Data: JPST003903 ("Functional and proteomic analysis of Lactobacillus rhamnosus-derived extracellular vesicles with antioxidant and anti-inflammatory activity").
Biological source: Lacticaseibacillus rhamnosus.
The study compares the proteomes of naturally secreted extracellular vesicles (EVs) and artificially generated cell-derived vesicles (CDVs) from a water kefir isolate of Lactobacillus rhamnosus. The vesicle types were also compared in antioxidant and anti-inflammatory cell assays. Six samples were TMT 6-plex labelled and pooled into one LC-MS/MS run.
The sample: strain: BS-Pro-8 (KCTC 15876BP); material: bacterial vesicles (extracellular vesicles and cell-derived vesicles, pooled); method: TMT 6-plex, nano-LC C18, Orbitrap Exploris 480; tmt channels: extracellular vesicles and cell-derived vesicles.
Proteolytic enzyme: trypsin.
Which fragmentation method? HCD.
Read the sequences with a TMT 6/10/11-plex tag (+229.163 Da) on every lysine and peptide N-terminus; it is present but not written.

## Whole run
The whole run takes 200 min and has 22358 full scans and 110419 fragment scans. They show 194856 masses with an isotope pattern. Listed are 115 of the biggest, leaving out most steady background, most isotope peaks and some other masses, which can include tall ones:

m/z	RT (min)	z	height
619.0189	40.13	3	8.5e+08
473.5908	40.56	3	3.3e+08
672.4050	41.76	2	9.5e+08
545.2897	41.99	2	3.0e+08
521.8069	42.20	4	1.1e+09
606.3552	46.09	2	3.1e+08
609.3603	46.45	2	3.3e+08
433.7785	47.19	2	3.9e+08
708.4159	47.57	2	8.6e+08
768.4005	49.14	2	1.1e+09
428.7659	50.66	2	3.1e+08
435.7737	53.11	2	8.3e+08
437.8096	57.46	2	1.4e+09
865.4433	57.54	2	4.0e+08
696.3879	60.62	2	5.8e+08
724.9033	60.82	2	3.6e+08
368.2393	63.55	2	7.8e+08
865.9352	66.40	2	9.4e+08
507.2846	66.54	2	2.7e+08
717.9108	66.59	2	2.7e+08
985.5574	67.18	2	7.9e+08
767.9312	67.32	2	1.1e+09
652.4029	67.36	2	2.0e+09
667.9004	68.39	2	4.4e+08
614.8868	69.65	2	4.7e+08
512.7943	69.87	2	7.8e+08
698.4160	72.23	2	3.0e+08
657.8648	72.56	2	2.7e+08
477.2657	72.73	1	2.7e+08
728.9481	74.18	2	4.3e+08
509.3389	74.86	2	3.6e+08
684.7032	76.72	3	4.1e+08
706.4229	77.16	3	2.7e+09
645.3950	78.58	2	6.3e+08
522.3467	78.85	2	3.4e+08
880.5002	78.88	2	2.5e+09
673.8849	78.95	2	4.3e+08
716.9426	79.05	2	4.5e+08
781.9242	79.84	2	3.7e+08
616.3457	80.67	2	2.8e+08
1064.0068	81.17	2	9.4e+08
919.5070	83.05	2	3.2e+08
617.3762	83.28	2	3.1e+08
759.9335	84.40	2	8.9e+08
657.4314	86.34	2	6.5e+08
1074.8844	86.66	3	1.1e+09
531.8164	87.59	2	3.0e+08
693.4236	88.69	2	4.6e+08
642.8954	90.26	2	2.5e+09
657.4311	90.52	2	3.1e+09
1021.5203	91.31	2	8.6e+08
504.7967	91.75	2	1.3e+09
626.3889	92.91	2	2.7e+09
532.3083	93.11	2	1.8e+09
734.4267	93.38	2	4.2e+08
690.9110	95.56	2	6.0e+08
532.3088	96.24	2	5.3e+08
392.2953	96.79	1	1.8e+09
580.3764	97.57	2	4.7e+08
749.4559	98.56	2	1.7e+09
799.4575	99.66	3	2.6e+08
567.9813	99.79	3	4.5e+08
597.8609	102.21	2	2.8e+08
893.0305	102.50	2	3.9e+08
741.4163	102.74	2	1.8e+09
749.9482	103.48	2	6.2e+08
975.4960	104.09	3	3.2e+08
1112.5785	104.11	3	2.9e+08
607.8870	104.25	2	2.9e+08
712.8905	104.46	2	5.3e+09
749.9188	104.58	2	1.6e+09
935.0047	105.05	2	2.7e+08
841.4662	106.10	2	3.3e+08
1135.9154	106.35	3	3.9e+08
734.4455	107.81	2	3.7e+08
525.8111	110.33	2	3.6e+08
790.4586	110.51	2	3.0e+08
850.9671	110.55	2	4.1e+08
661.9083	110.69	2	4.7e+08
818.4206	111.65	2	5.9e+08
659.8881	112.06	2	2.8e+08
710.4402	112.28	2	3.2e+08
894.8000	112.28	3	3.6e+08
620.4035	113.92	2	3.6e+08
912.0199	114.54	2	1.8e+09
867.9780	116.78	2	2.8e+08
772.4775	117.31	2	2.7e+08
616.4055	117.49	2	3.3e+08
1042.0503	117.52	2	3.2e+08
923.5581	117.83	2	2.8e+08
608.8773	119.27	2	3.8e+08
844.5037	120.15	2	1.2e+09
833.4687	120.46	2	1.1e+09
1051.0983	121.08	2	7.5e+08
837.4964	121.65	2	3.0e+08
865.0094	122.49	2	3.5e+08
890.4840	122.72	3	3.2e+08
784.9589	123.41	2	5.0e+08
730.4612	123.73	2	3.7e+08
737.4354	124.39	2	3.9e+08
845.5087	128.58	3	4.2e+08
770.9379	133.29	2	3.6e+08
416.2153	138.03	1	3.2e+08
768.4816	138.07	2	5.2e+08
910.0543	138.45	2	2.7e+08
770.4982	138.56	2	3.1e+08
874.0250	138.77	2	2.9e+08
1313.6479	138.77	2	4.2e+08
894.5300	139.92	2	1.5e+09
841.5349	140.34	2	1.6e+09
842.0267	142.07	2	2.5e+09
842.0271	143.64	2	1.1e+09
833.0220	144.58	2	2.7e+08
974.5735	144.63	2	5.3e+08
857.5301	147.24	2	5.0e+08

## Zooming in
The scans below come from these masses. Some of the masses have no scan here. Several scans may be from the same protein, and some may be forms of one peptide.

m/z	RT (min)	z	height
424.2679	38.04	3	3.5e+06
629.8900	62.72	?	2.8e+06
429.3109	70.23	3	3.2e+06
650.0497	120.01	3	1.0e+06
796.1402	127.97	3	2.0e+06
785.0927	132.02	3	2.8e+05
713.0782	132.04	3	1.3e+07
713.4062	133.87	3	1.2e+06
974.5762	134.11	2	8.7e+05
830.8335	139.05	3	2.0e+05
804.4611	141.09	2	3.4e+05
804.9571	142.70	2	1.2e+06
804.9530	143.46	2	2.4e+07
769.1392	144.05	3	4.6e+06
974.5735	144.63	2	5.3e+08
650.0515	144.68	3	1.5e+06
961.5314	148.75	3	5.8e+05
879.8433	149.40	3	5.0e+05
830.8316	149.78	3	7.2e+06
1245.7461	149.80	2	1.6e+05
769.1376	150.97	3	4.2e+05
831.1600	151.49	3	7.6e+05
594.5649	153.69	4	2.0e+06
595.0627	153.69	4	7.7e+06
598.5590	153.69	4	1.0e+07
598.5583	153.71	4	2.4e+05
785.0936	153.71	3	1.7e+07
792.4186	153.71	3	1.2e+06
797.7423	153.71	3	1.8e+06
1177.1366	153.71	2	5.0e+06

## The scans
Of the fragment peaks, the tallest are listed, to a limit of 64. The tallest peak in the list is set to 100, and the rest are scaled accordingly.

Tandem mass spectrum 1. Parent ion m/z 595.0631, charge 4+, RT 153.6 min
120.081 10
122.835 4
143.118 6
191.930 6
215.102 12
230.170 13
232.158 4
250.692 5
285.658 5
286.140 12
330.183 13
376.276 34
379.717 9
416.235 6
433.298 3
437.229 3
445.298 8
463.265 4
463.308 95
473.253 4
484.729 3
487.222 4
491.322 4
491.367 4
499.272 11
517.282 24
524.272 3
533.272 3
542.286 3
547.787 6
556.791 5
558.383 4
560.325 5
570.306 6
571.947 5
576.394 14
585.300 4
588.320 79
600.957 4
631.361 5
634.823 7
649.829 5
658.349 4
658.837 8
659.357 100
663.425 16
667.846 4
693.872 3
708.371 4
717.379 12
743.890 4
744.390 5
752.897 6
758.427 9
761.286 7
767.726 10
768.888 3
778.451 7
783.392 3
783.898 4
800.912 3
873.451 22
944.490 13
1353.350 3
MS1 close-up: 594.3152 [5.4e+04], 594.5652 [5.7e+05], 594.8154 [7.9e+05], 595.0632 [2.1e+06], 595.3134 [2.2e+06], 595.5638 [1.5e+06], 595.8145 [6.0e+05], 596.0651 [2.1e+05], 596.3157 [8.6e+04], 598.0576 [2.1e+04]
Fragment ions: 120.081 = immonium F; 215.102 = internal-VD; 230.170 = whole tag; 232.158 = y(2)++; 286.140 = internal-AVD; 376.276 = y(1); 416.235 = b(2); 445.298 = y(2)-H2O; 463.308 = y(2); 499.272 = b(3)-H2O; 517.282 = b(3); 556.791 = y(8)-H2O++; 558.383 = y(3)-H2O; 560.325 = a(4); 570.306 = b(4)-H2O; 576.394 = y(3); 585.300 = y(9)-H2O++; 588.320 = b(4); 631.361 = a(5); 658.837 = y(10)-H2O++; 659.357 = b(5); 663.425 = y(4); 667.846 = y(10)++; 708.371 = y(11)-H2O++; 717.379 = y(11)++; 743.890 = y(12)-H2O++; 744.390 = y(12)-H2O++ isotope; 752.897 = y(12)++; 758.427 = b(6); 873.451 = b(7); 944.490 = b(8)
Possible sequences:
  DATAAVDAVFGSIQDSLSK with an aluminium ion in place of three protons (+23.958 Da) (unlocalised) (prob. 90%)
Protein: DNA-binding protein HU (BWR10_06645, A0A2A5L9L1)

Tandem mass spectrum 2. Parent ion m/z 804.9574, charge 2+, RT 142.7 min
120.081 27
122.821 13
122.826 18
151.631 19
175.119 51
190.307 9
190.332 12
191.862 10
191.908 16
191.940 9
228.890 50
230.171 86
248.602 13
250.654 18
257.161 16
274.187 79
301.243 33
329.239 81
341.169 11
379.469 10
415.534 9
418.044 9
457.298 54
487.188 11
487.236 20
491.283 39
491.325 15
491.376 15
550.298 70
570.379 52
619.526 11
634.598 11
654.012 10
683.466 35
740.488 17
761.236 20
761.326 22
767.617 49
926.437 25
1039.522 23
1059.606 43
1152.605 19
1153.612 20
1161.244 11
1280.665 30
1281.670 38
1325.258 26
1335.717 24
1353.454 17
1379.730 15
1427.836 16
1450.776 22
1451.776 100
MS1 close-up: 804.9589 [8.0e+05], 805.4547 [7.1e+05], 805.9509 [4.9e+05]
Fragment ions: 120.081 = immonium F; 175.119 = y(1); 230.171 = whole tag; 257.161 = y(2)-NH3; 274.187 = y(2); 301.243 = a(1); 329.239 = b(1); 457.298 = b(2); 550.298 = y(4); 570.379 = b(3); 683.466 = b(4); 740.488 = b(5); 926.437 = y(8); 1039.522 = y(9); 1059.606 = b(8); 1152.605 = y(10); 1153.612 = y(10) isotope; 1280.665 = y(11); 1281.670 = y(11) isotope; 1335.717 = b(10)
Possible sequences:
  VQLIGFGN[Deamidated]FEVR (prob. 99%)
Protein: DNA-binding protein HU (BWR10_06645, A0A2A5L9L1)

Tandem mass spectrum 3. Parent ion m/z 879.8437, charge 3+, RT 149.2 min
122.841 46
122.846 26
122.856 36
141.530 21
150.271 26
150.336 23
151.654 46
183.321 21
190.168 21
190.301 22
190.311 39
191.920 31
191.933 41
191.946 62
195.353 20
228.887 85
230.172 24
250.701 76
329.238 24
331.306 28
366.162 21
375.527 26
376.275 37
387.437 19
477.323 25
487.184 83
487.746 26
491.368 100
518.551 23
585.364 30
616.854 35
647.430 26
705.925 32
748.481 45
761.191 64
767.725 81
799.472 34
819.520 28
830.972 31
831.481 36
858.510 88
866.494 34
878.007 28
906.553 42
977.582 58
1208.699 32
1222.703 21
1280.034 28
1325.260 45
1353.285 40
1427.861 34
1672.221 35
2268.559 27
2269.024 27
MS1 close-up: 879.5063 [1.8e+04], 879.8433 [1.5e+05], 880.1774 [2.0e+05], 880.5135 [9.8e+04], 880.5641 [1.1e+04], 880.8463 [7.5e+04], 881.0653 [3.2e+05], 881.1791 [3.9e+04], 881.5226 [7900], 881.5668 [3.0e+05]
Fragment ions: 230.172 = whole tag; 376.275 = y(1); 477.323 = y(2); 616.854 = b(7)++; 647.430 = y(4); 748.481 = y(5); 819.520 = y(6); 830.972 = b(11)++; 858.510 = parent-CH4SO+++; 866.494 = b(12)++; 906.553 = y(7); 977.582 = y(8)
Possible sequences:
  M[Oxidation]ANKAELIESVASATGLTK (prob. 90%)
Protein: DNA-binding protein HU (BWR10_06645, A0A2A5L9L1)

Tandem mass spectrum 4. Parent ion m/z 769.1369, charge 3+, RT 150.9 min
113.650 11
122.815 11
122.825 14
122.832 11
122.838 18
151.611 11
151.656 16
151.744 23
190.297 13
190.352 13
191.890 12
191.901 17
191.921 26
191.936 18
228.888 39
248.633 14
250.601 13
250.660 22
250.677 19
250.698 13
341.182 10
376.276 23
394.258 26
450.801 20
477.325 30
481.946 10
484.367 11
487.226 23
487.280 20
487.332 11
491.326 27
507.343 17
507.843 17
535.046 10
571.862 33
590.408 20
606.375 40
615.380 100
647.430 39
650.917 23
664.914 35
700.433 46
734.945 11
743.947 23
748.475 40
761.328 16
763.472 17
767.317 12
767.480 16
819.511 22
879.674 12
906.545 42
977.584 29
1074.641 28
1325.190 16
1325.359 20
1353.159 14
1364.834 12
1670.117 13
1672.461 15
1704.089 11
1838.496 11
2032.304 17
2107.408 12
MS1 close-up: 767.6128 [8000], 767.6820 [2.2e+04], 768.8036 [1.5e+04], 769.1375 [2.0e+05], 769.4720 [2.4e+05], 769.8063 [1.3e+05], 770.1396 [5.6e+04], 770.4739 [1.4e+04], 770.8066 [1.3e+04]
Relative to scan 3, this peptide measures about 332.12 Da lighter. Shared peaks include that scan's y(1), y(2), y(4), y(5), y(6), y(7) and y(8). Moved by the same mass, divided by the ion's charge: scan 3's b(7)++ to 450.801 (b(4)++ here), b(11)++ to 664.914 (b(8)++ here), b(12)++ to 700.433 (b(9)++ here).
Fragment ions: 376.276 = y(1); 394.258 = b(3)++; 450.801 = b(4)++; 477.325 = y(2); 507.343 = b(5)++; 507.843 = b(5)++ isotope; 571.862 = b(6)++; 590.408 = y(3); 606.375 = b(7)-H2O++; 615.380 = b(7)++; 647.430 = y(4); 664.914 = b(8)++; 700.433 = b(9)++; 734.945 = b(10)-H2O++; 743.947 = b(10)++; 748.475 = y(5); 819.511 = y(6); 906.545 = y(7); 977.584 = y(8)
Possible sequences:
  KAELIESVASATGLTK (prob. 99%)
Protein: DNA-binding protein HU (BWR10_06645, A0A2A5L9L1)

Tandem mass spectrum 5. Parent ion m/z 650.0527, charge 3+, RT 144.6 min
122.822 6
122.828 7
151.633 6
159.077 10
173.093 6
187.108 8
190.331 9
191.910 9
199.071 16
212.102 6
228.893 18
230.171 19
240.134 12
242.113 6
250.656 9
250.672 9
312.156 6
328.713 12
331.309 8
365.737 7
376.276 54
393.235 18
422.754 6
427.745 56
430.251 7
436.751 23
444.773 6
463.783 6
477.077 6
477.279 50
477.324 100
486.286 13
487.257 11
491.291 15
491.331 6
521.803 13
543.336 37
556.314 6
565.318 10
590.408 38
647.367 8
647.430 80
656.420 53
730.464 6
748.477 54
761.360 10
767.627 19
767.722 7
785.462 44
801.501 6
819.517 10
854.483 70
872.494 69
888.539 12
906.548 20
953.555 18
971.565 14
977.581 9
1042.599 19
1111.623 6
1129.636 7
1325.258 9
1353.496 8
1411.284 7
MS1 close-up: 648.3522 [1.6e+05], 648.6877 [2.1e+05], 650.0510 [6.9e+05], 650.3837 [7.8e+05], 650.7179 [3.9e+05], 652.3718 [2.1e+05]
Against scan 4, this peptide measures about 357.25 Da lighter. Recurring here: that scan's y(1), y(2), y(3), y(4), y(5), y(6), y(7) and y(8).
Fragment ions: 159.077 = internal-AS; 173.093 = internal-AT; 187.108 = internal-SV; 230.171 = whole tag; 365.737 = y(5)-H2O++; 376.276 = y(1); 430.251 = b(2); 444.773 = y(7)-H2O++; 477.324 = y(2); 543.336 = b(3); 590.408 = y(3); 647.430 = y(4); 656.420 = b(4); 730.464 = y(5)-H2O; 748.477 = y(5); 785.462 = b(5); 801.501 = y(6)-H2O; 819.517 = y(6); 854.483 = b(6)-H2O; 872.494 = b(6); 888.539 = y(7)-H2O; 906.548 = y(7); 953.555 = b(7)-H2O; 971.565 = b(7); 977.581 = y(8); 1042.599 = b(8); 1111.623 = b(9)-H2O; 1129.636 = b(9)
Possible sequences:
  AELIESVASATGLTK (prob. 99%)
Protein: DNA-binding protein HU (BWR10_06645, A0A2A5L9L1)

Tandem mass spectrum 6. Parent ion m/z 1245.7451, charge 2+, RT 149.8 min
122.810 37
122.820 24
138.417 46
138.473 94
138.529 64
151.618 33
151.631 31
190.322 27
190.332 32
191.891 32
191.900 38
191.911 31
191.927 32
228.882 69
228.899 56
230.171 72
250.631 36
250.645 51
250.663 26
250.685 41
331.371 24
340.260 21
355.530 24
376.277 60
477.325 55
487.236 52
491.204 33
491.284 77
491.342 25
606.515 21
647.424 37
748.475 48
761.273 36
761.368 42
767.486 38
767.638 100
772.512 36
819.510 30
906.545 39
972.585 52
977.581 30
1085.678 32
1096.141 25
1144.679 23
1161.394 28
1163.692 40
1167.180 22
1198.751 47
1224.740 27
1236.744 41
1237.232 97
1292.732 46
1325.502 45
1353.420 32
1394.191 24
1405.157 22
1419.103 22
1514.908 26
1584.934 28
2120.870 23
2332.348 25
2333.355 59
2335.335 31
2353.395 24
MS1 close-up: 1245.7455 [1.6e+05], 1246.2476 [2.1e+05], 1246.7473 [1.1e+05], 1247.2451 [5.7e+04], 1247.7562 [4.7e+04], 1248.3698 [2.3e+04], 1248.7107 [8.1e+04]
Compared with scan 4, this peptide measures about 185.09 Da heavier. The peaks in common include scan 4's y(1), y(2), y(4), y(5), y(6), y(7) and y(8).
Fragment ions: 230.171 = whole tag; 376.277 = y(1); 477.325 = y(2); 647.424 = y(4); 748.475 = y(5); 772.512 = b(3); 819.510 = y(6); 906.545 = y(7); 972.585 = b(5); 977.581 = y(8); 1085.678 = b(6); 1163.692 = y(10); 1198.751 = b(7); 1236.744 = parent-H2O++; 1237.232 = parent-NH3++; 1292.732 = y(11); 1584.934 = b(11)
Possible sequences:
  ANKAELIESVASATGLTK (prob. 99%)
Protein: DNA-binding protein HU (BWR10_06645, A0A2A5L9L1)

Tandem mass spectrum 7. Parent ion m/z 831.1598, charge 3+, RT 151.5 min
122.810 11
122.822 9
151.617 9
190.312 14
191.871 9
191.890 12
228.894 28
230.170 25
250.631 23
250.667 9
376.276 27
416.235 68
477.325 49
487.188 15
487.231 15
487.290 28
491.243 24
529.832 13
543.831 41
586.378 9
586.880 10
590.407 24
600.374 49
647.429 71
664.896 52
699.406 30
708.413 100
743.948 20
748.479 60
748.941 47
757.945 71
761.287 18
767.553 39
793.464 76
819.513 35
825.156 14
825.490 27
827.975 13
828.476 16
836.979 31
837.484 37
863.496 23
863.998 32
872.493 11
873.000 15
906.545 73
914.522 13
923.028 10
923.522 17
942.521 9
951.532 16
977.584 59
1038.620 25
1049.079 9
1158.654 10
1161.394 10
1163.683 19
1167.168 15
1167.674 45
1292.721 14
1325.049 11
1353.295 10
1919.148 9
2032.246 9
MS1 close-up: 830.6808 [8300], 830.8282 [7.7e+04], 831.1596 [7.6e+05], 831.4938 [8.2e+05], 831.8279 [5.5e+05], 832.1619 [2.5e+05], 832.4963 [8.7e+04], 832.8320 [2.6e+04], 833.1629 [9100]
Against scan 6, the neutral mass is about 0.98 Da heavier. Recurring here: scan 6's y(2), y(4), y(5), y(6), y(7), y(8), y(10) and y(11).
Fragment ions: 230.170 = whole tag; 376.276 = y(1); 416.235 = b(2); 477.325 = y(2); 487.290 = b(5)++; 543.831 = b(6)++; 590.407 = y(3); 600.374 = b(7)++; 647.429 = y(4); 664.896 = b(8)++; 699.406 = b(9)-H2O++; 708.413 = b(9)++; 748.479 = y(5); 748.941 = b(10)-H2O++; 757.945 = b(10)++; 793.464 = b(11)++; 819.513 = y(6); 825.156 = parent-H2O+++; 825.490 = parent-NH3+++; 827.975 = b(12)-H2O++; 828.476 = b(12)-H2O++ isotope; 836.979 = b(12)++; 837.484 = b(12)++ isotope; 863.496 = b(13)-H2O++; 863.998 = b(13)-H2O++ isotope; 872.493 = b(13)++; 873.000 = b(13)++ isotope; 906.545 = y(7); 923.028 = b(14)++; 923.522 = b(14)++ isotope; 942.521 = b(15)-H2O++; 951.532 = b(15)++; 977.584 = y(8); 1038.620 = y(16)++; 1163.683 = y(10); 1292.721 = y(11)
Possible sequences:
  AN[Deamidated]KAELIESVASATGLTK (prob. 98%)
Protein: DNA-binding protein HU (BWR10_06645, A0A2A5L9L1)

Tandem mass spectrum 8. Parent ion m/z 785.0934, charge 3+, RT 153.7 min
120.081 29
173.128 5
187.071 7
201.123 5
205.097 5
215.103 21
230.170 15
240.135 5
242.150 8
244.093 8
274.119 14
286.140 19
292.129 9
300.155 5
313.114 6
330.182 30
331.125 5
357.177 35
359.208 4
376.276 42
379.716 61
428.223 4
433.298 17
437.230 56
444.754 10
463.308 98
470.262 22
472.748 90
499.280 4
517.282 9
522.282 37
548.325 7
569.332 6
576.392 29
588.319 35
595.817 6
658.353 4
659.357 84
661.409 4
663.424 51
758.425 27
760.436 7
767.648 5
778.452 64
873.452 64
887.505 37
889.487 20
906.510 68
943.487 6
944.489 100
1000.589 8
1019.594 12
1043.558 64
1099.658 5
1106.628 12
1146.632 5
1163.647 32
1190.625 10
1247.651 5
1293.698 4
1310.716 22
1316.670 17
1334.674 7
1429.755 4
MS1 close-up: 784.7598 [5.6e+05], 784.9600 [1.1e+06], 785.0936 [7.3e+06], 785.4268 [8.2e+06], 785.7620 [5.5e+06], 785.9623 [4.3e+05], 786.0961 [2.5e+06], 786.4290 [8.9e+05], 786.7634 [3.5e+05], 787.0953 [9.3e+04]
Against scan 1, the neutral mass is about 23.96 Da lighter. The peaks in common include scan 1's b(5), b(6), b(7), b(8), y(1), y(2), y(3) and y(4).
Fragment ions: 120.081 = immonium F; 173.128 = internal-SI-CO; 187.071 = internal-DA; 201.123 = internal-SI; 205.097 = internal-FG; 215.103 = internal-VD; 230.170 = whole tag; 242.150 = internal-IQ; 244.093 = internal-QD; 274.119 = internal-FGS-H2O; 286.140 = internal-AVD; 292.129 = internal-FGS; 313.114 = internal-QDS-H2O; 331.125 = internal-QDS; 357.177 = internal-IQD; 376.276 = y(1); 444.754 = y(6)-H2O++; 463.308 = y(2); 517.282 = b(3); 576.392 = y(3); 588.319 = b(4); 659.357 = b(5); 663.424 = y(4); 758.425 = b(6); 760.436 = y(5)-H2O; 778.452 = y(5); 873.452 = b(7); 889.487 = y(6)-NH3; 906.510 = y(6); 944.489 = b(8); 1019.594 = y(7); 1043.558 = b(9); 1106.628 = y(8); 1163.647 = y(9); 1190.625 = b(10); 1247.651 = b(11); 1293.698 = y(10)-NH3; 1310.716 = y(10); 1316.670 = b(12)-H2O; 1334.674 = b(12); 1429.755 = b(13)-H2O
Possible sequences:
  DATAAVDAVFGSIQDSLSK (prob. 99%)
Protein: DNA-binding protein HU (BWR10_06645, A0A2A5L9L1)

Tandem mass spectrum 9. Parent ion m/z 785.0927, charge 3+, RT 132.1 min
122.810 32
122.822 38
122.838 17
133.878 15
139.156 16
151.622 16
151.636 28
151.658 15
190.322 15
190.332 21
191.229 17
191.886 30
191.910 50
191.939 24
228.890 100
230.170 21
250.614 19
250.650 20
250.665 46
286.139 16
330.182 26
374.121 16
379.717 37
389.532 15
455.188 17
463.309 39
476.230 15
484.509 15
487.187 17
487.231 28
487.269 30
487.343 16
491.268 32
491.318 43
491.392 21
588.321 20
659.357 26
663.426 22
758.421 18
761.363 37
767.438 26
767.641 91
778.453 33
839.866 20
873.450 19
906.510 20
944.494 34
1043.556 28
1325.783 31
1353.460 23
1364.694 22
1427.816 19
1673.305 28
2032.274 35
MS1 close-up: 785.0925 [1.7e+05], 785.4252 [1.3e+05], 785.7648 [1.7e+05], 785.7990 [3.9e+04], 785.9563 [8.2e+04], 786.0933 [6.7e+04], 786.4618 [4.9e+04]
Same precursor as scan 8, but 22 min earlier. Shared peaks include scan 8's b(6), b(7), b(8), b(9), y(2), y(4), y(5) and y(6).
Fragment ions: 230.170 = whole tag; 463.309 = y(2); 588.321 = b(4); 659.357 = b(5); 663.426 = y(4); 758.421 = b(6); 778.453 = y(5); 873.450 = b(7); 906.510 = y(6); 944.494 = b(8); 1043.556 = b(9)
Possible sequences:
  DATAAVDAVFGSIQDSLSK (prob. 99%)
Protein: DNA-binding protein HU (BWR10_06645, A0A2A5L9L1)

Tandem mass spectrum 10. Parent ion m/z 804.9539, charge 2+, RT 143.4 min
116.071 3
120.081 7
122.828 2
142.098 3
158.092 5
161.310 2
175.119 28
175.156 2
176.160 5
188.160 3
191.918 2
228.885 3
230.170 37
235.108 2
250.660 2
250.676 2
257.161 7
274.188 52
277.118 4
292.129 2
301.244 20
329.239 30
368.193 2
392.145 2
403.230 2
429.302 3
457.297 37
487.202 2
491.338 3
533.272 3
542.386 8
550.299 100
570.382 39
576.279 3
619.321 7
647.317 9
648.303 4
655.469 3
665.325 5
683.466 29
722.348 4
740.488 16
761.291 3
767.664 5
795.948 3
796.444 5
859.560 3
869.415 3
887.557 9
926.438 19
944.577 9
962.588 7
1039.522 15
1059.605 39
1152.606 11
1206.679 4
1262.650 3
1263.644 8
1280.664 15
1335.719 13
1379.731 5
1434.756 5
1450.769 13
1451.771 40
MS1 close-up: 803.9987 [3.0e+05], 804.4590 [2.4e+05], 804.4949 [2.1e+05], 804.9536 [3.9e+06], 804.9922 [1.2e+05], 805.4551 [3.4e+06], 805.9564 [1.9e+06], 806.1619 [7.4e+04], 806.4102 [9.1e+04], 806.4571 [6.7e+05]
The same precursor as scan 2. The peaks in common include that scan's b(10), y(1), y(2), y(4), y(8), y(9), y(10) and y(11).
Fragment ions: 120.081 = immonium F; 158.092 = y(1)-NH3; 175.119 = y(1); 230.170 = whole tag; 257.161 = y(2)-NH3; 274.188 = y(2); 277.118 = internal-FE; 301.244 = a(1); 329.239 = b(1); 392.145 = internal-N[Deamidated]FE; 403.230 = y(3); 429.302 = a(2); 457.297 = b(2); 533.272 = y(4)-NH3; 542.386 = a(3); 550.299 = y(4); 570.382 = b(3); 647.317 = y(5)-H2O; 648.303 = y(5)-NH3; 655.469 = a(4); 665.325 = y(5); 683.466 = b(4); 722.348 = y(6); 740.488 = b(5); 795.948 = parent-H2O++; 796.444 = parent-NH3++; 859.560 = a(6); 869.415 = y(7); 887.557 = b(6); 926.438 = y(8); 944.577 = b(7); 1039.522 = y(9); 1059.605 = b(8); 1152.606 = y(10); 1206.679 = b(9); 1262.650 = y(11)-H2O; 1263.644 = y(11)-NH3; 1280.664 = y(11); 1335.719 = b(10)
Possible sequences:
  VQLIGFGN[Deamidated]FEVR (prob. 99%)
Protein: DNA-binding protein HU (BWR10_06645, A0A2A5L9L1)

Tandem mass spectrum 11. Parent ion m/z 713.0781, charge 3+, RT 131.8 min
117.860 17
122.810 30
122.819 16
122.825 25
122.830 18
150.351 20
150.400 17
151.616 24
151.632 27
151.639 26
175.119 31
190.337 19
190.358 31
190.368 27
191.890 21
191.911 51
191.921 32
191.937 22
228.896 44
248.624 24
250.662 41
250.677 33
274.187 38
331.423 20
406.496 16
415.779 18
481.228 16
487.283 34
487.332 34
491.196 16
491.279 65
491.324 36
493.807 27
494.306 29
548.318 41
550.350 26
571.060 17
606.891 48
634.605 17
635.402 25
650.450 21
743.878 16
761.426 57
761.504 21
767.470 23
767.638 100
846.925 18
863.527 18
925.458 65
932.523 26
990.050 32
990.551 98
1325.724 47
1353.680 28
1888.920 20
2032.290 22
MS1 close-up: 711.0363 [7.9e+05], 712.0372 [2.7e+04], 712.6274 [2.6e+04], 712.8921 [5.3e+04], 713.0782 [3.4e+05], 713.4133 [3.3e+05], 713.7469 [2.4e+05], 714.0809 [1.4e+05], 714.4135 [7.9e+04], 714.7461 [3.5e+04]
Fragment ions: 175.119 = y(1); 274.187 = y(2); 493.807 = b(5)++; 494.306 = b(5)++ isotope; 550.350 = b(6)++; 606.891 = b(7)++; 635.402 = b(8)++; 925.458 = y(8); 932.523 = b(13)++
Possible sequences:
  GDKVQLIGFGNFEVR (prob. 90%)
Protein: DNA-binding protein HU (BWR10_06645, A0A2A5L9L1)

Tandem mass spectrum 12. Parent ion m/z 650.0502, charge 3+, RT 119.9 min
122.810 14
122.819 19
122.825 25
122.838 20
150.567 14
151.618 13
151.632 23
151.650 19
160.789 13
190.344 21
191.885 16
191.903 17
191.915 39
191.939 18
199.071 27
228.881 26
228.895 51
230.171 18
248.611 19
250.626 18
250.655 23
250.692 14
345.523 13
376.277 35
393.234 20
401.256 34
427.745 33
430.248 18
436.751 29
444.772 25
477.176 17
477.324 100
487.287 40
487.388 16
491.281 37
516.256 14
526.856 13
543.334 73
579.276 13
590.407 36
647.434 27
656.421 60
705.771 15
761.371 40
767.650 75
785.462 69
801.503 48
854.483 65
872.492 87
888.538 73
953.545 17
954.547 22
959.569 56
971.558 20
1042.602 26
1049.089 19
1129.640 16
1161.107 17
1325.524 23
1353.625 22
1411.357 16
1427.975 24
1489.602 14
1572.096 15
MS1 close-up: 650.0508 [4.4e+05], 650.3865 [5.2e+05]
Same precursor as scan 5, but 25 min earlier. Shared peaks include scan 5's b(6), b(7), b(8), b(9), y(1), y(2), y(3) and y(4).
Fragment ions: 230.171 = whole tag; 376.277 = y(1); 401.256 = y(6)-H2O++; 430.248 = b(2); 444.772 = y(7)-H2O++; 477.324 = y(2); 543.334 = b(3); 590.407 = y(3); 647.434 = y(4); 656.421 = b(4); 785.462 = b(5); 801.503 = y(6)-H2O; 854.483 = b(6)-H2O; 872.492 = b(6); 888.538 = y(7)-H2O; 953.545 = b(7)-H2O; 959.569 = y(8)-H2O; 971.558 = b(7); 1042.602 = b(8); 1129.640 = b(9)
Possible sequences:
  AELIESVASATGLTK (prob. 99%)
Protein: DNA-binding protein HU (BWR10_06645, A0A2A5L9L1)

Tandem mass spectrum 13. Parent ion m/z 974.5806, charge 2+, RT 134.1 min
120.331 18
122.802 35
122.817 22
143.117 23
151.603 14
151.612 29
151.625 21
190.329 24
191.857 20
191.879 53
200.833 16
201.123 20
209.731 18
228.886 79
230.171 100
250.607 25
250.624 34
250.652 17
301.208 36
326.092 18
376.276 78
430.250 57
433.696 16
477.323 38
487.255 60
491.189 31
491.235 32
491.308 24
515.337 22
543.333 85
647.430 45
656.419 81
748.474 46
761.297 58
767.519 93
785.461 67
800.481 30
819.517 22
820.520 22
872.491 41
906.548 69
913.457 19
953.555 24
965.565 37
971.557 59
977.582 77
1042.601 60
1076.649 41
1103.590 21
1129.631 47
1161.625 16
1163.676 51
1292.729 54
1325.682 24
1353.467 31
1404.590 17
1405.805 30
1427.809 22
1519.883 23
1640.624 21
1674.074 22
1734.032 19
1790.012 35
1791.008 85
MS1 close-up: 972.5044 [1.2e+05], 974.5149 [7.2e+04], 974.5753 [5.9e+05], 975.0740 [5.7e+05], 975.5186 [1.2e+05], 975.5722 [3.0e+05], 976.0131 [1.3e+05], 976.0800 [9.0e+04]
Same neutral mass as scan 5, at another charge, but 11 min earlier. The peaks in common include scan 5's b(9), y(1), y(2), y(4), y(5), y(6), y(7) and y(8).
Fragment ions: 230.171 = whole tag; 301.208 = b(1); 376.276 = y(1); 430.250 = b(2); 477.323 = y(2); 515.337 = a(3); 543.333 = b(3); 647.430 = y(4); 656.419 = b(4); 748.474 = y(5); 785.461 = b(5); 819.517 = y(6); 820.520 = y(6) isotope; 872.491 = b(6); 906.548 = y(7); 953.555 = b(7)-H2O; 965.565 = parent-H2O++; 971.557 = b(7); 977.582 = y(8); 1042.601 = b(8); 1076.649 = y(9); 1129.631 = b(9); 1163.676 = y(10); 1292.729 = y(11); 1405.805 = y(12)
Possible sequences:
  AELIESVASATGLTK (prob. 90%)
Protein: DNA-binding protein HU (BWR10_06645, A0A2A5L9L1)

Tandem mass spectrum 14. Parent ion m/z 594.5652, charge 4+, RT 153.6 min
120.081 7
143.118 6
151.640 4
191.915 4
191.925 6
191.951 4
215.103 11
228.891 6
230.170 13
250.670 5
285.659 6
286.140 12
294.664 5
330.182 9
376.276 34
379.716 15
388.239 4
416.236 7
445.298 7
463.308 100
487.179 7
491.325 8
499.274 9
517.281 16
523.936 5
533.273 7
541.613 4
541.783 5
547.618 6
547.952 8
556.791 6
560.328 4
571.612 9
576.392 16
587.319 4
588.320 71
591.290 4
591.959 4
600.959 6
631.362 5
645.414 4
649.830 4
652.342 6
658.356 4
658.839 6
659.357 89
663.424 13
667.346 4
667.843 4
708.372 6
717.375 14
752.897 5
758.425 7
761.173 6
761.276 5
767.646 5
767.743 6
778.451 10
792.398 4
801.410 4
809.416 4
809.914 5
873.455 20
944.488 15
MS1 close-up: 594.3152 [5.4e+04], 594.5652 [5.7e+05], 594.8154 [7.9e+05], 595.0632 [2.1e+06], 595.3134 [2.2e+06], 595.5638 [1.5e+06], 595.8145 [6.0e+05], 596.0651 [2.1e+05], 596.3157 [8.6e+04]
Relative to scan 8, this peptide measures about 21.97 Da heavier. Recurring here: that scan's b(5), b(6), b(7), b(8), y(1), y(2), y(3) and y(4).
Fragment ions: 120.081 = immonium F; 215.103 = internal-VD; 230.170 = whole tag; 286.140 = internal-AVD; 376.276 = y(1); 388.239 = a(2); 416.236 = b(2); 445.298 = y(2)-H2O; 463.308 = y(2); 499.274 = b(3)-H2O; 517.281 = b(3); 560.328 = a(4); 576.392 = y(3); 588.320 = b(4); 631.362 = a(5); 645.414 = y(4)-H2O; 659.357 = b(5); 663.424 = y(4); 758.425 = b(6); 809.416 = y(13)++; 809.914 = y(13)++ isotope; 873.455 = b(7); 944.488 = b(8)
Possible sequences:
  DATAAVDAVFGSIQDSLSK with a sodium ion in place of a proton (+21.982 Da); the site is not settled (prob. 90%)
Protein: DNA-binding protein HU (BWR10_06645, A0A2A5L9L1)

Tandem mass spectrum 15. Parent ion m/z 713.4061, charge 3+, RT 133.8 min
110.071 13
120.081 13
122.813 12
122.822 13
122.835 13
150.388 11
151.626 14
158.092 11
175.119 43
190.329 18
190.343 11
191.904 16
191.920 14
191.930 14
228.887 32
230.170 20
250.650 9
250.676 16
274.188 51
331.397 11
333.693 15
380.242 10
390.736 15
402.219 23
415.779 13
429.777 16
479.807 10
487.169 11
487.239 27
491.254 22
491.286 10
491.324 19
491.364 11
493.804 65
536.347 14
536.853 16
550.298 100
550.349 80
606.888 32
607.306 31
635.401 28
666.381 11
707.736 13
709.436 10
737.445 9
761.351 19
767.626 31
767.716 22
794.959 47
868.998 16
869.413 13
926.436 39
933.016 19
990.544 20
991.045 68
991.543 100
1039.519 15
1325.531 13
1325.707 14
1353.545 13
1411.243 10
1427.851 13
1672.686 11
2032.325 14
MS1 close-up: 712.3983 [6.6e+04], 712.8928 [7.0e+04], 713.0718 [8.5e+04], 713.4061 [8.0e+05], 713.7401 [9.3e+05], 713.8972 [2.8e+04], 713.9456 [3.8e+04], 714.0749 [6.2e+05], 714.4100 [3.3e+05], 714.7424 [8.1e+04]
Relative to scan 11, the neutral mass is about 0.98 Da heavier. The peaks in common include scan 11's b(5)++, b(6)++, b(7)++, b(8)++, y(1) and y(2). Moved by the same mass, divided by the ion's charge: scan 11's b(13)++ to 933.016, y(8) to 926.436.
Fragment ions: 120.081 = immonium F; 158.092 = y(1)-NH3; 175.119 = y(1); 230.170 = whole tag; 274.188 = y(2); 380.242 = b(3)++; 402.219 = b(2); 429.777 = b(4)++; 493.804 = b(5)++; 550.298 = y(4); 550.349 = b(6)++; 606.888 = b(7)++; 635.401 = b(8)++; 707.736 = parent-NH3+++; 737.445 = b(10)++; 794.959 = b(11)++; 868.998 = y(13)++; 869.413 = y(7); 926.436 = y(8); 933.016 = b(13)++; 1039.519 = y(9)
Possible sequences:
  GDKVQLIGFGN[Deamidated]FEVR (prob. 99%)
Protein: DNA-binding protein HU (BWR10_06645, A0A2A5L9L1)

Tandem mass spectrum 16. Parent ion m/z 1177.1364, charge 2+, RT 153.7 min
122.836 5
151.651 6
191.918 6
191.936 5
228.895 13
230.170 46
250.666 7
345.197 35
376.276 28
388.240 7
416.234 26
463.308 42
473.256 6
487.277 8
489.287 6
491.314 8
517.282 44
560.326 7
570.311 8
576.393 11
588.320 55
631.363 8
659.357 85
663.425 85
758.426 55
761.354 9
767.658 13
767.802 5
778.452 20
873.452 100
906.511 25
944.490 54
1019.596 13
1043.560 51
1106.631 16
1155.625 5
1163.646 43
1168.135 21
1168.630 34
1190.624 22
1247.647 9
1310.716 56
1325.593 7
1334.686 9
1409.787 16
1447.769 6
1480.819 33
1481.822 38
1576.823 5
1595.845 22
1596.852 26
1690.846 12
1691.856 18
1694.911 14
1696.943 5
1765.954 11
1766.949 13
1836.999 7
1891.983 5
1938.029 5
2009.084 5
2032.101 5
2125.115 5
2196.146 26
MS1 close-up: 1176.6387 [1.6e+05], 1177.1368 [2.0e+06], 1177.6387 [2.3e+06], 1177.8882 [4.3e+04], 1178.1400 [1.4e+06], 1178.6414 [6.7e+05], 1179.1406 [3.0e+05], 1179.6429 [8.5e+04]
Same neutral mass as scan 8, at another charge and at about the same time. Recurring here: that scan's y(3), y(4), y(5), y(6), y(7), y(8), y(9) and y(10).
Fragment ions: 230.170 = whole tag; 345.197 = b(1); 376.276 = y(1); 388.240 = a(2); 416.234 = b(2); 463.308 = y(2); 489.287 = a(3); 517.282 = b(3); 560.326 = a(4); 570.311 = b(4)-H2O; 576.393 = y(3); 588.320 = b(4); 631.363 = a(5); 659.357 = b(5); 663.425 = y(4); 758.426 = b(6); 778.452 = y(5); 873.452 = b(7); 906.511 = y(6); 944.490 = b(8); 1019.596 = y(7); 1043.560 = b(9); 1106.631 = y(8); 1163.646 = y(9); 1168.135 = parent-H2O++; 1168.630 = parent-NH3++; 1190.624 = b(10); 1247.647 = b(11); 1310.716 = y(10); 1334.686 = b(12); 1409.787 = y(11); 1447.769 = b(13); 1480.819 = y(12); 1481.822 = y(12) isotope; 1595.845 = y(13); 1596.852 = y(13) isotope; 1690.846 = b(15); 1691.856 = b(15) isotope; 1694.911 = y(14); 1765.954 = y(15); 1766.949 = y(15) isotope; 1836.999 = y(16); 1938.029 = y(17); 2009.084 = y(18)
Possible sequences:
  DATAAVDAVFGSIQDSLSK (prob. 99%)
Protein: DNA-binding protein HU (BWR10_06645, A0A2A5L9L1)

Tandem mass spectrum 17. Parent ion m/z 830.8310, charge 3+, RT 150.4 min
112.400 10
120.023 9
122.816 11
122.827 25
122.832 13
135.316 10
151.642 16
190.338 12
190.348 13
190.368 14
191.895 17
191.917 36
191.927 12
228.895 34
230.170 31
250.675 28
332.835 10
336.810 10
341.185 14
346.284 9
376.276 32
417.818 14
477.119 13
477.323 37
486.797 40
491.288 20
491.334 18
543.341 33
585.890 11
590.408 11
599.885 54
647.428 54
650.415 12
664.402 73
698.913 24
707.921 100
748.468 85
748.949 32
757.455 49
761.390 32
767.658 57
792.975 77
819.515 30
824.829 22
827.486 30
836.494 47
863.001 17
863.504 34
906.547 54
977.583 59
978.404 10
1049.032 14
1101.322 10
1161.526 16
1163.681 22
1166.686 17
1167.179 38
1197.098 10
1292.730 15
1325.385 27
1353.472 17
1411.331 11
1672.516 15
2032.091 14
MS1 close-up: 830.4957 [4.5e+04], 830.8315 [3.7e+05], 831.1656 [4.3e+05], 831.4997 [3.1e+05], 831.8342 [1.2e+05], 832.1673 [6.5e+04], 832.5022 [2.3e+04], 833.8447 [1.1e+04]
Same neutral mass as scan 6, in a different charge state. Shared peaks include scan 6's y(1), y(2), y(4), y(6), y(7), y(8), y(10) and y(11).
Fragment ions: 230.170 = whole tag; 376.276 = y(1); 477.323 = y(2); 486.797 = b(5)++; 543.341 = b(6)++; 590.408 = y(3); 599.885 = b(7)++; 647.428 = y(4); 664.402 = b(8)++; 698.913 = b(9)-H2O++; 707.921 = b(9)++; 757.455 = b(10)++; 792.975 = b(11)++; 819.515 = y(6); 824.829 = parent-H2O+++; 827.486 = b(12)-H2O++; 836.494 = b(12)++; 863.001 = b(13)-H2O++; 863.504 = b(13)-H2O++ isotope; 906.547 = y(7); 977.583 = y(8); 1163.681 = y(10); 1292.730 = y(11)
Possible sequences:
  ANKAELIESVASATGLTK (prob. 99%)
Protein: DNA-binding protein HU (BWR10_06645, A0A2A5L9L1)

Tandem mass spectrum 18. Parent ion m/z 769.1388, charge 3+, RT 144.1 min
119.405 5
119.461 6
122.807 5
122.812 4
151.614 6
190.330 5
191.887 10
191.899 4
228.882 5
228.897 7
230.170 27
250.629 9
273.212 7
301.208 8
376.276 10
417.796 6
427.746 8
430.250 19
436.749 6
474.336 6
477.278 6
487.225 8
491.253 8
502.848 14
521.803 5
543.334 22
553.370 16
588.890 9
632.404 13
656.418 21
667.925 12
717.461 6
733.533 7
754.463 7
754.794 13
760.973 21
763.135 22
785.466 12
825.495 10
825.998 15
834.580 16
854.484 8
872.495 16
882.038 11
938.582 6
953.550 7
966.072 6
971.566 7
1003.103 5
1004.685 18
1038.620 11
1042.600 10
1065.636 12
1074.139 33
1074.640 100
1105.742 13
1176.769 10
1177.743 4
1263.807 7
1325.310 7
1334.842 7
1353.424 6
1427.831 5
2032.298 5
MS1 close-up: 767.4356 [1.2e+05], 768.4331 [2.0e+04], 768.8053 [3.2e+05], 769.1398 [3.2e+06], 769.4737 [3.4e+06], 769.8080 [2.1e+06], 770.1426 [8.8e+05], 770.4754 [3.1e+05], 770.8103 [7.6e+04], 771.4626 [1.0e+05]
Relative to scan 13, the neutral mass is about 357.25 Da heavier. Shared peaks include scan 13's b(2), b(3), b(4), b(5), b(6), b(7), b(8) and y(1). Moved by the same mass: that scan's y(2) to 834.580 (y(3) here), y(4) to 1004.685 (y(5) here), y(5) to 1105.742 (y(6) here), y(6) to 1176.769 (y(7) here), y(7) to 1263.807 (y(8) here).
Fragment ions: 230.170 = whole tag; 273.212 = a(1); 301.208 = b(1); 376.276 = y(1); 417.796 = y(3)++; 430.250 = b(2); 474.336 = y(4)++; 502.848 = y(5)++; 543.334 = b(3); 553.370 = y(6)++; 588.890 = y(7)++; 632.404 = y(8)++; 656.418 = b(4); 667.925 = y(9)++; 717.461 = y(10)++; 733.533 = y(2); 760.973 = y(11)++; 763.135 = parent-H2O+++; 785.466 = b(5); 825.495 = y(12)++; 825.998 = y(12)++ isotope; 834.580 = y(3); 854.484 = b(6)-H2O; 872.495 = b(6); 882.038 = y(13)++; 938.582 = y(14)++; 953.550 = b(7)-H2O; 971.566 = b(7); 1003.103 = y(15)++; 1004.685 = y(5); 1042.600 = b(8); 1105.742 = y(6); 1176.769 = y(7); 1263.807 = y(8); 1334.842 = y(9)
Possible sequences:
  AELIESVASATGLTKK (prob. 99%)
Protein: DNA-binding protein HU (BWR10_06645, A0A2A5L9L1)

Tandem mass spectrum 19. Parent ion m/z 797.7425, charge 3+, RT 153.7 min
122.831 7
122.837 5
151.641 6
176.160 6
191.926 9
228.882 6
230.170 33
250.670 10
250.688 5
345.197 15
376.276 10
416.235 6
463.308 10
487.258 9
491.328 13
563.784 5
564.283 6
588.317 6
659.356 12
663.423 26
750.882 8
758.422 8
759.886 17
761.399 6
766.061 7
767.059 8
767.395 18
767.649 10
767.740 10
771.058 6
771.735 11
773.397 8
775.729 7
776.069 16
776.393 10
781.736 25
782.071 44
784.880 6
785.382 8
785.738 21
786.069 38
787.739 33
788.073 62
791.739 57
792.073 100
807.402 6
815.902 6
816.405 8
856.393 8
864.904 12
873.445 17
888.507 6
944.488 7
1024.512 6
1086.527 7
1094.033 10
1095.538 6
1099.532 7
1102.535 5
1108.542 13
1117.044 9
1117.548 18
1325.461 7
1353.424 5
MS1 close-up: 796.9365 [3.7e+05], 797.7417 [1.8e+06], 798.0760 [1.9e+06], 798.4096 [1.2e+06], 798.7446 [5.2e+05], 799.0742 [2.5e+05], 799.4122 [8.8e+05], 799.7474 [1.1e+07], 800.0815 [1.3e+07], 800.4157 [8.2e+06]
Compared with scan 8, this peptide measures about 37.95 Da heavier. Shared peaks include scan 8's b(4), b(5), b(6), b(7), b(8), y(1), y(2) and y(4). Shifted by that mass: scan 8's y(5) to 816.405.
Fragment ions: 230.170 = whole tag; 345.197 = b(1); 376.276 = y(1); 416.235 = b(2); 463.308 = y(2); 563.784 = y(8)-H2O++; 564.283 = y(8)-H2O++ isotope; 588.317 = b(4); 659.356 = b(5); 663.423 = y(4); 750.882 = y(12)-H2O++; 758.422 = b(6); 759.886 = y(12)++; 791.739 = parent-H2O+++; 792.073 = parent-NH3+++; 816.405 = y(5); 873.445 = b(7); 944.488 = b(8)
Possible sequences:
  DATAAVDAVFGSIQDSLSK plus a calcium ion in place of two protons (+37.947 Da), site not determined (prob. 90%)
Protein: DNA-binding protein HU (BWR10_06645, A0A2A5L9L1)

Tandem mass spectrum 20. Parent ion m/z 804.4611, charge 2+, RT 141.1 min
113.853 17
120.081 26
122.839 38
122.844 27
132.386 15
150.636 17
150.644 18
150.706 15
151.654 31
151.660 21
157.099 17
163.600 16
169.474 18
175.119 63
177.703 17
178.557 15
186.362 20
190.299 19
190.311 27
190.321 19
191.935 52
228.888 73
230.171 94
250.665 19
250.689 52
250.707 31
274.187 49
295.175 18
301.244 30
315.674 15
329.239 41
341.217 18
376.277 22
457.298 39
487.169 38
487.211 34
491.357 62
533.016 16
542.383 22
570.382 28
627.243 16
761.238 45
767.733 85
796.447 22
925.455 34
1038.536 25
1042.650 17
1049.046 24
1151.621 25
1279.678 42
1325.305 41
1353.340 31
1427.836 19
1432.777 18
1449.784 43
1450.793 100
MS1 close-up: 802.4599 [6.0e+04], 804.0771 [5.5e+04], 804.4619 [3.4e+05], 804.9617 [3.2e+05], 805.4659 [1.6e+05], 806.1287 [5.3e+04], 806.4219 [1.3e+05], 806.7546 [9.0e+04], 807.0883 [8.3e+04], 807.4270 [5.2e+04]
Against scan 10, the neutral mass is about 0.99 Da lighter. Shared peaks include that scan's b(1), b(2), b(3), y(1) and y(2). Moved by the same mass: that scan's y(8) to 925.455, y(9) to 1038.536, y(10) to 1151.621, y(11) to 1279.678.
Fragment ions: 120.081 = immonium F; 175.119 = y(1); 230.171 = whole tag; 274.187 = y(2); 301.244 = a(1); 329.239 = b(1); 457.298 = b(2); 542.383 = a(3); 570.382 = b(3); 925.455 = y(8); 1038.536 = y(9); 1151.621 = y(10); 1279.678 = y(11)
Possible sequences:
  VQLIGFGNFEVR (prob. 99%)
Protein: DNA-binding protein HU (BWR10_06645, A0A2A5L9L1)

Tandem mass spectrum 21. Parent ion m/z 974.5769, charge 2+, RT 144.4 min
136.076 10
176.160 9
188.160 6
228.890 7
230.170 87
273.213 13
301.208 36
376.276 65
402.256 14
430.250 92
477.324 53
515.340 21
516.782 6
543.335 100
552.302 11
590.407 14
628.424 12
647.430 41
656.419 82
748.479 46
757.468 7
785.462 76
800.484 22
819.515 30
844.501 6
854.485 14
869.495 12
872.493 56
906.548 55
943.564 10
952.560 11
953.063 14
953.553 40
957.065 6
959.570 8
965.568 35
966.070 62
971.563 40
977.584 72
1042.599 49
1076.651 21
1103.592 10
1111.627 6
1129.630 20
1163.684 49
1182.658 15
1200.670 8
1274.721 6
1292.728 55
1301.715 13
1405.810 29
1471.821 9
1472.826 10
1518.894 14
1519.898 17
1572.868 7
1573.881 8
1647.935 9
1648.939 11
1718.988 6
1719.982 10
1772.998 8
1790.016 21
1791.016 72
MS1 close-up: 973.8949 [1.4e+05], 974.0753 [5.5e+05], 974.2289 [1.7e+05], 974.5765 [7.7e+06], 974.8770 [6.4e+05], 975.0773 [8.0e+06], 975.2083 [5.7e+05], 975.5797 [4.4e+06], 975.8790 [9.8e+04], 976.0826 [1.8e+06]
The same neutral mass as scan 5, in a different charge state and at about the same time. Recurring here: that scan's y(1), y(2), y(3), y(4), y(5), y(6), y(7) and y(8).
Fragment ions: 230.170 = whole tag; 273.213 = a(1); 301.208 = b(1); 376.276 = y(1); 402.256 = a(2); 430.250 = b(2); 477.324 = y(2); 515.340 = a(3); 543.335 = b(3); 590.407 = y(3); 628.424 = a(4); 647.430 = y(4); 656.419 = b(4); 748.479 = y(5); 757.468 = a(5); 785.462 = b(5); 819.515 = y(6); 844.501 = a(6); 854.485 = b(6)-H2O; 872.493 = b(6); 906.548 = y(7); 943.564 = a(7); 953.553 = b(7)-H2O; 959.570 = y(8)-H2O; 965.568 = parent-H2O++; 966.070 = parent-H2O++ isotope; 971.563 = b(7); 977.584 = y(8); 1042.599 = b(8); 1076.651 = y(9); 1111.627 = b(9)-H2O; 1129.630 = b(9); 1163.684 = y(10); 1182.658 = b(10)-H2O; 1200.670 = b(10); 1274.721 = y(11)-H2O; 1292.728 = y(11); 1301.715 = b(11); 1405.810 = y(12); 1471.821 = b(13); 1472.826 = b(13) isotope; 1518.894 = y(13); 1519.898 = y(13) isotope; 1572.868 = b(14); 1573.881 = b(14) isotope; 1647.935 = y(14); 1648.939 = y(14) isotope
Possible sequences:
  AELIESVASATGLTK (prob. 99%)
Protein: DNA-binding protein HU (BWR10_06645, A0A2A5L9L1)

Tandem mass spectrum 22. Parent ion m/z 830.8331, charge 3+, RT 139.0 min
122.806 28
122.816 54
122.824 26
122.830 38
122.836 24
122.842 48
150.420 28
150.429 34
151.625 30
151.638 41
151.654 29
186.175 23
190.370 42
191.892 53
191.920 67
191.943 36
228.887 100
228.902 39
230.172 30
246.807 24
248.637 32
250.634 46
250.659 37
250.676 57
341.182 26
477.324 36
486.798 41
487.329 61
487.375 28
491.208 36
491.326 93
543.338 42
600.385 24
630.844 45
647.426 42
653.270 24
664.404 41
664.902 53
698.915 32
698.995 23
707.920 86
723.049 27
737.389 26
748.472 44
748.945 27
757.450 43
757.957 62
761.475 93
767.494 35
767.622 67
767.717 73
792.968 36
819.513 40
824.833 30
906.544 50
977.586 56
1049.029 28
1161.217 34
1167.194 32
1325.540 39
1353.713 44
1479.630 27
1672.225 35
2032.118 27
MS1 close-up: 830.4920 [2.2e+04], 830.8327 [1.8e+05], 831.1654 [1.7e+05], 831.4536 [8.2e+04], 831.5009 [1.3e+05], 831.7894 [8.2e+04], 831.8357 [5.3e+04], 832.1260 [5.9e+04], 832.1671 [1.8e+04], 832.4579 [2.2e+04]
Same neutral mass as scan 6, at another charge, but 11 min earlier. Shared peaks include scan 6's y(2), y(4), y(5), y(6), y(7) and y(8).
Fragment ions: 230.172 = whole tag; 477.324 = y(2); 486.798 = b(5)++; 543.338 = b(6)++; 647.426 = y(4); 664.404 = b(8)++; 664.902 = b(8)++ isotope; 698.915 = b(9)-H2O++; 707.920 = b(9)++; 748.472 = y(5); 748.945 = b(10)-NH3++; 757.450 = b(10)++; 757.957 = b(10)++ isotope; 792.968 = b(11)++; 819.513 = y(6); 824.833 = parent-H2O+++; 906.544 = y(7); 977.586 = y(8)
Possible sequences:
  ANKAELIESVASATGLTK (prob. 99%)
Protein: DNA-binding protein HU (BWR10_06645, A0A2A5L9L1)

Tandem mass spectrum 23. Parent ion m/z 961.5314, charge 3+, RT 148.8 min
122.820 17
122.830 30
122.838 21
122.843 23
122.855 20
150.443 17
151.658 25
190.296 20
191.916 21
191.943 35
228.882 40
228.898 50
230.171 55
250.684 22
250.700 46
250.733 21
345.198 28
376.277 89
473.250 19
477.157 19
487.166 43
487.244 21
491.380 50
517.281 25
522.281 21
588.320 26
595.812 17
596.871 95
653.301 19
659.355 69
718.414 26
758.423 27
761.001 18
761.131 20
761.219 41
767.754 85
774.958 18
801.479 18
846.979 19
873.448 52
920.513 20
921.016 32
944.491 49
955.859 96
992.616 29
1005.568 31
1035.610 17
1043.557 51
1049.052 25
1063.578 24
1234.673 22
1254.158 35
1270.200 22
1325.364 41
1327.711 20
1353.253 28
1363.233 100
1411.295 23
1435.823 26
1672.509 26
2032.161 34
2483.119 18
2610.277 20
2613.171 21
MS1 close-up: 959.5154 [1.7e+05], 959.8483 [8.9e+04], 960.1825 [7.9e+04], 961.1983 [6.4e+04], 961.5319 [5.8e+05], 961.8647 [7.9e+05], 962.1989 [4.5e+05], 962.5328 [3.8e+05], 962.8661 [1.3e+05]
Relative to scan 8, this peptide measures about 529.31 Da heavier. The peaks in common include scan 8's b(3), b(4), b(5), b(6), b(7), b(8), b(9) and y(1). Shifted by that mass: scan 8's y(2) to 992.616 (y(5) here), y(6) to 1435.823 (y(9) here).
Fragment ions: 230.171 = whole tag; 345.198 = b(1); 376.277 = y(1); 517.281 = b(3); 588.320 = b(4); 596.871 = y(7)++; 659.355 = b(5); 718.414 = y(9)++; 758.423 = b(6); 774.958 = y(10)++; 846.979 = y(12)++; 873.448 = b(7); 920.513 = y(13)++; 921.016 = y(13)++ isotope; 944.491 = b(8); 955.859 = parent-NH3+++; 992.616 = y(5); 1005.568 = y(15)++; 1043.557 = b(9); 1254.158 = b(21)++; 1435.823 = y(9)
Possible sequences:
  DATAAVDAVFGSIQDSLSKGDK (prob. 99%)
Protein: DNA-binding protein HU (BWR10_06645, A0A2A5L9L1)

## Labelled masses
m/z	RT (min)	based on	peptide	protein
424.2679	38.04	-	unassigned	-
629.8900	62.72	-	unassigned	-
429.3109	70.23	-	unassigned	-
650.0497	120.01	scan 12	AELIESVASATGLTK	DNA-binding protein HU (A0A2A5L9L1)
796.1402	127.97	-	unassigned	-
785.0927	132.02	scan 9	DATAAVDAVFGSIQDSLSK	DNA-binding protein HU (A0A2A5L9L1)
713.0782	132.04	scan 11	GDKVQLIGFGNFEVR	DNA-binding protein HU (A0A2A5L9L1)
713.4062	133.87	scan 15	GDKVQLIGFGN[Deamidated]FEVR	DNA-binding protein HU (A0A2A5L9L1)
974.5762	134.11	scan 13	AELIESVASATGLTK	DNA-binding protein HU (A0A2A5L9L1)
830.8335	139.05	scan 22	ANKAELIESVASATGLTK	DNA-binding protein HU (A0A2A5L9L1)
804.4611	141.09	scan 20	VQLIGFGNFEVR	DNA-binding protein HU (A0A2A5L9L1)
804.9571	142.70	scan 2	VQLIGFGN[Deamidated]FEVR	DNA-binding protein HU (A0A2A5L9L1)
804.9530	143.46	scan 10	VQLIGFGN[Deamidated]FEVR	DNA-binding protein HU (A0A2A5L9L1)
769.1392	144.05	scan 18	AELIESVASATGLTKK	DNA-binding protein HU (A0A2A5L9L1)
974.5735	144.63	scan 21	AELIESVASATGLTK	DNA-binding protein HU (A0A2A5L9L1)
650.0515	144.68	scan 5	AELIESVASATGLTK	DNA-binding protein HU (A0A2A5L9L1)
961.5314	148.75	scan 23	DATAAVDAVFGSIQDSLSKGDK	DNA-binding protein HU (A0A2A5L9L1)
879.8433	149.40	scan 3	M[Oxidation]ANKAELIESVASATGLTK	DNA-binding protein HU (A0A2A5L9L1)
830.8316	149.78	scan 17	ANKAELIESVASATGLTK	DNA-binding protein HU (A0A2A5L9L1)
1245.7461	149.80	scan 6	ANKAELIESVASATGLTK	DNA-binding protein HU (A0A2A5L9L1)
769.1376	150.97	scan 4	KAELIESVASATGLTK	DNA-binding protein HU (A0A2A5L9L1)
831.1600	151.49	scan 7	AN[Deamidated]KAELIESVASATGLTK	DNA-binding protein HU (A0A2A5L9L1)
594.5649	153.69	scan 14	DATAAVDAVFGSIQDSLSK with a sodium ion in place of a proton (+21.982 Da); the site is not settled	DNA-binding protein HU (A0A2A5L9L1)
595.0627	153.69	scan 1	DATAAVDAVFGSIQDSLSK with an aluminium ion in place of three protons (+23.958 Da); the site is not settled	DNA-binding protein HU (A0A2A5L9L1)
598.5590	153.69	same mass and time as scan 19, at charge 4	DATAAVDAVFGSIQDSLSK, carrying a calcium ion in place of two protons (+37.947 Da) at an undetermined site	DNA-binding protein HU (A0A2A5L9L1)
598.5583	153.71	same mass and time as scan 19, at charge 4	DATAAVDAVFGSIQDSLSK plus a calcium ion in place of two protons (+37.947 Da), site not determined	DNA-binding protein HU (A0A2A5L9L1)
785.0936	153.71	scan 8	DATAAVDAVFGSIQDSLSK	DNA-binding protein HU (A0A2A5L9L1)
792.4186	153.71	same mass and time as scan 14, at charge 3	DATAAVDAVFGSIQDSLSK + a sodium ion in place of a proton (+21.982 Da) (site open)	DNA-binding protein HU (A0A2A5L9L1)
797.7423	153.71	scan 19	DATAAVDAVFGSIQDSLSK, carrying a calcium ion in place of two protons (+37.947 Da) at an undetermined site	DNA-binding protein HU (A0A2A5L9L1)
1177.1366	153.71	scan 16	DATAAVDAVFGSIQDSLSK	DNA-binding protein HU (A0A2A5L9L1)

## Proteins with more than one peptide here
- Scans 1, 2, 3, 4, 5, 6, 7, 8, 9, 10, 11, 12, 13, 14, 15, 16, 17, 18, 19, 20, 21, 22 and 23: 9 peptides of DNA-binding protein HU (BWR10_06645, A0A2A5L9L1). These scans cover residues 1-54 of its 91 residues.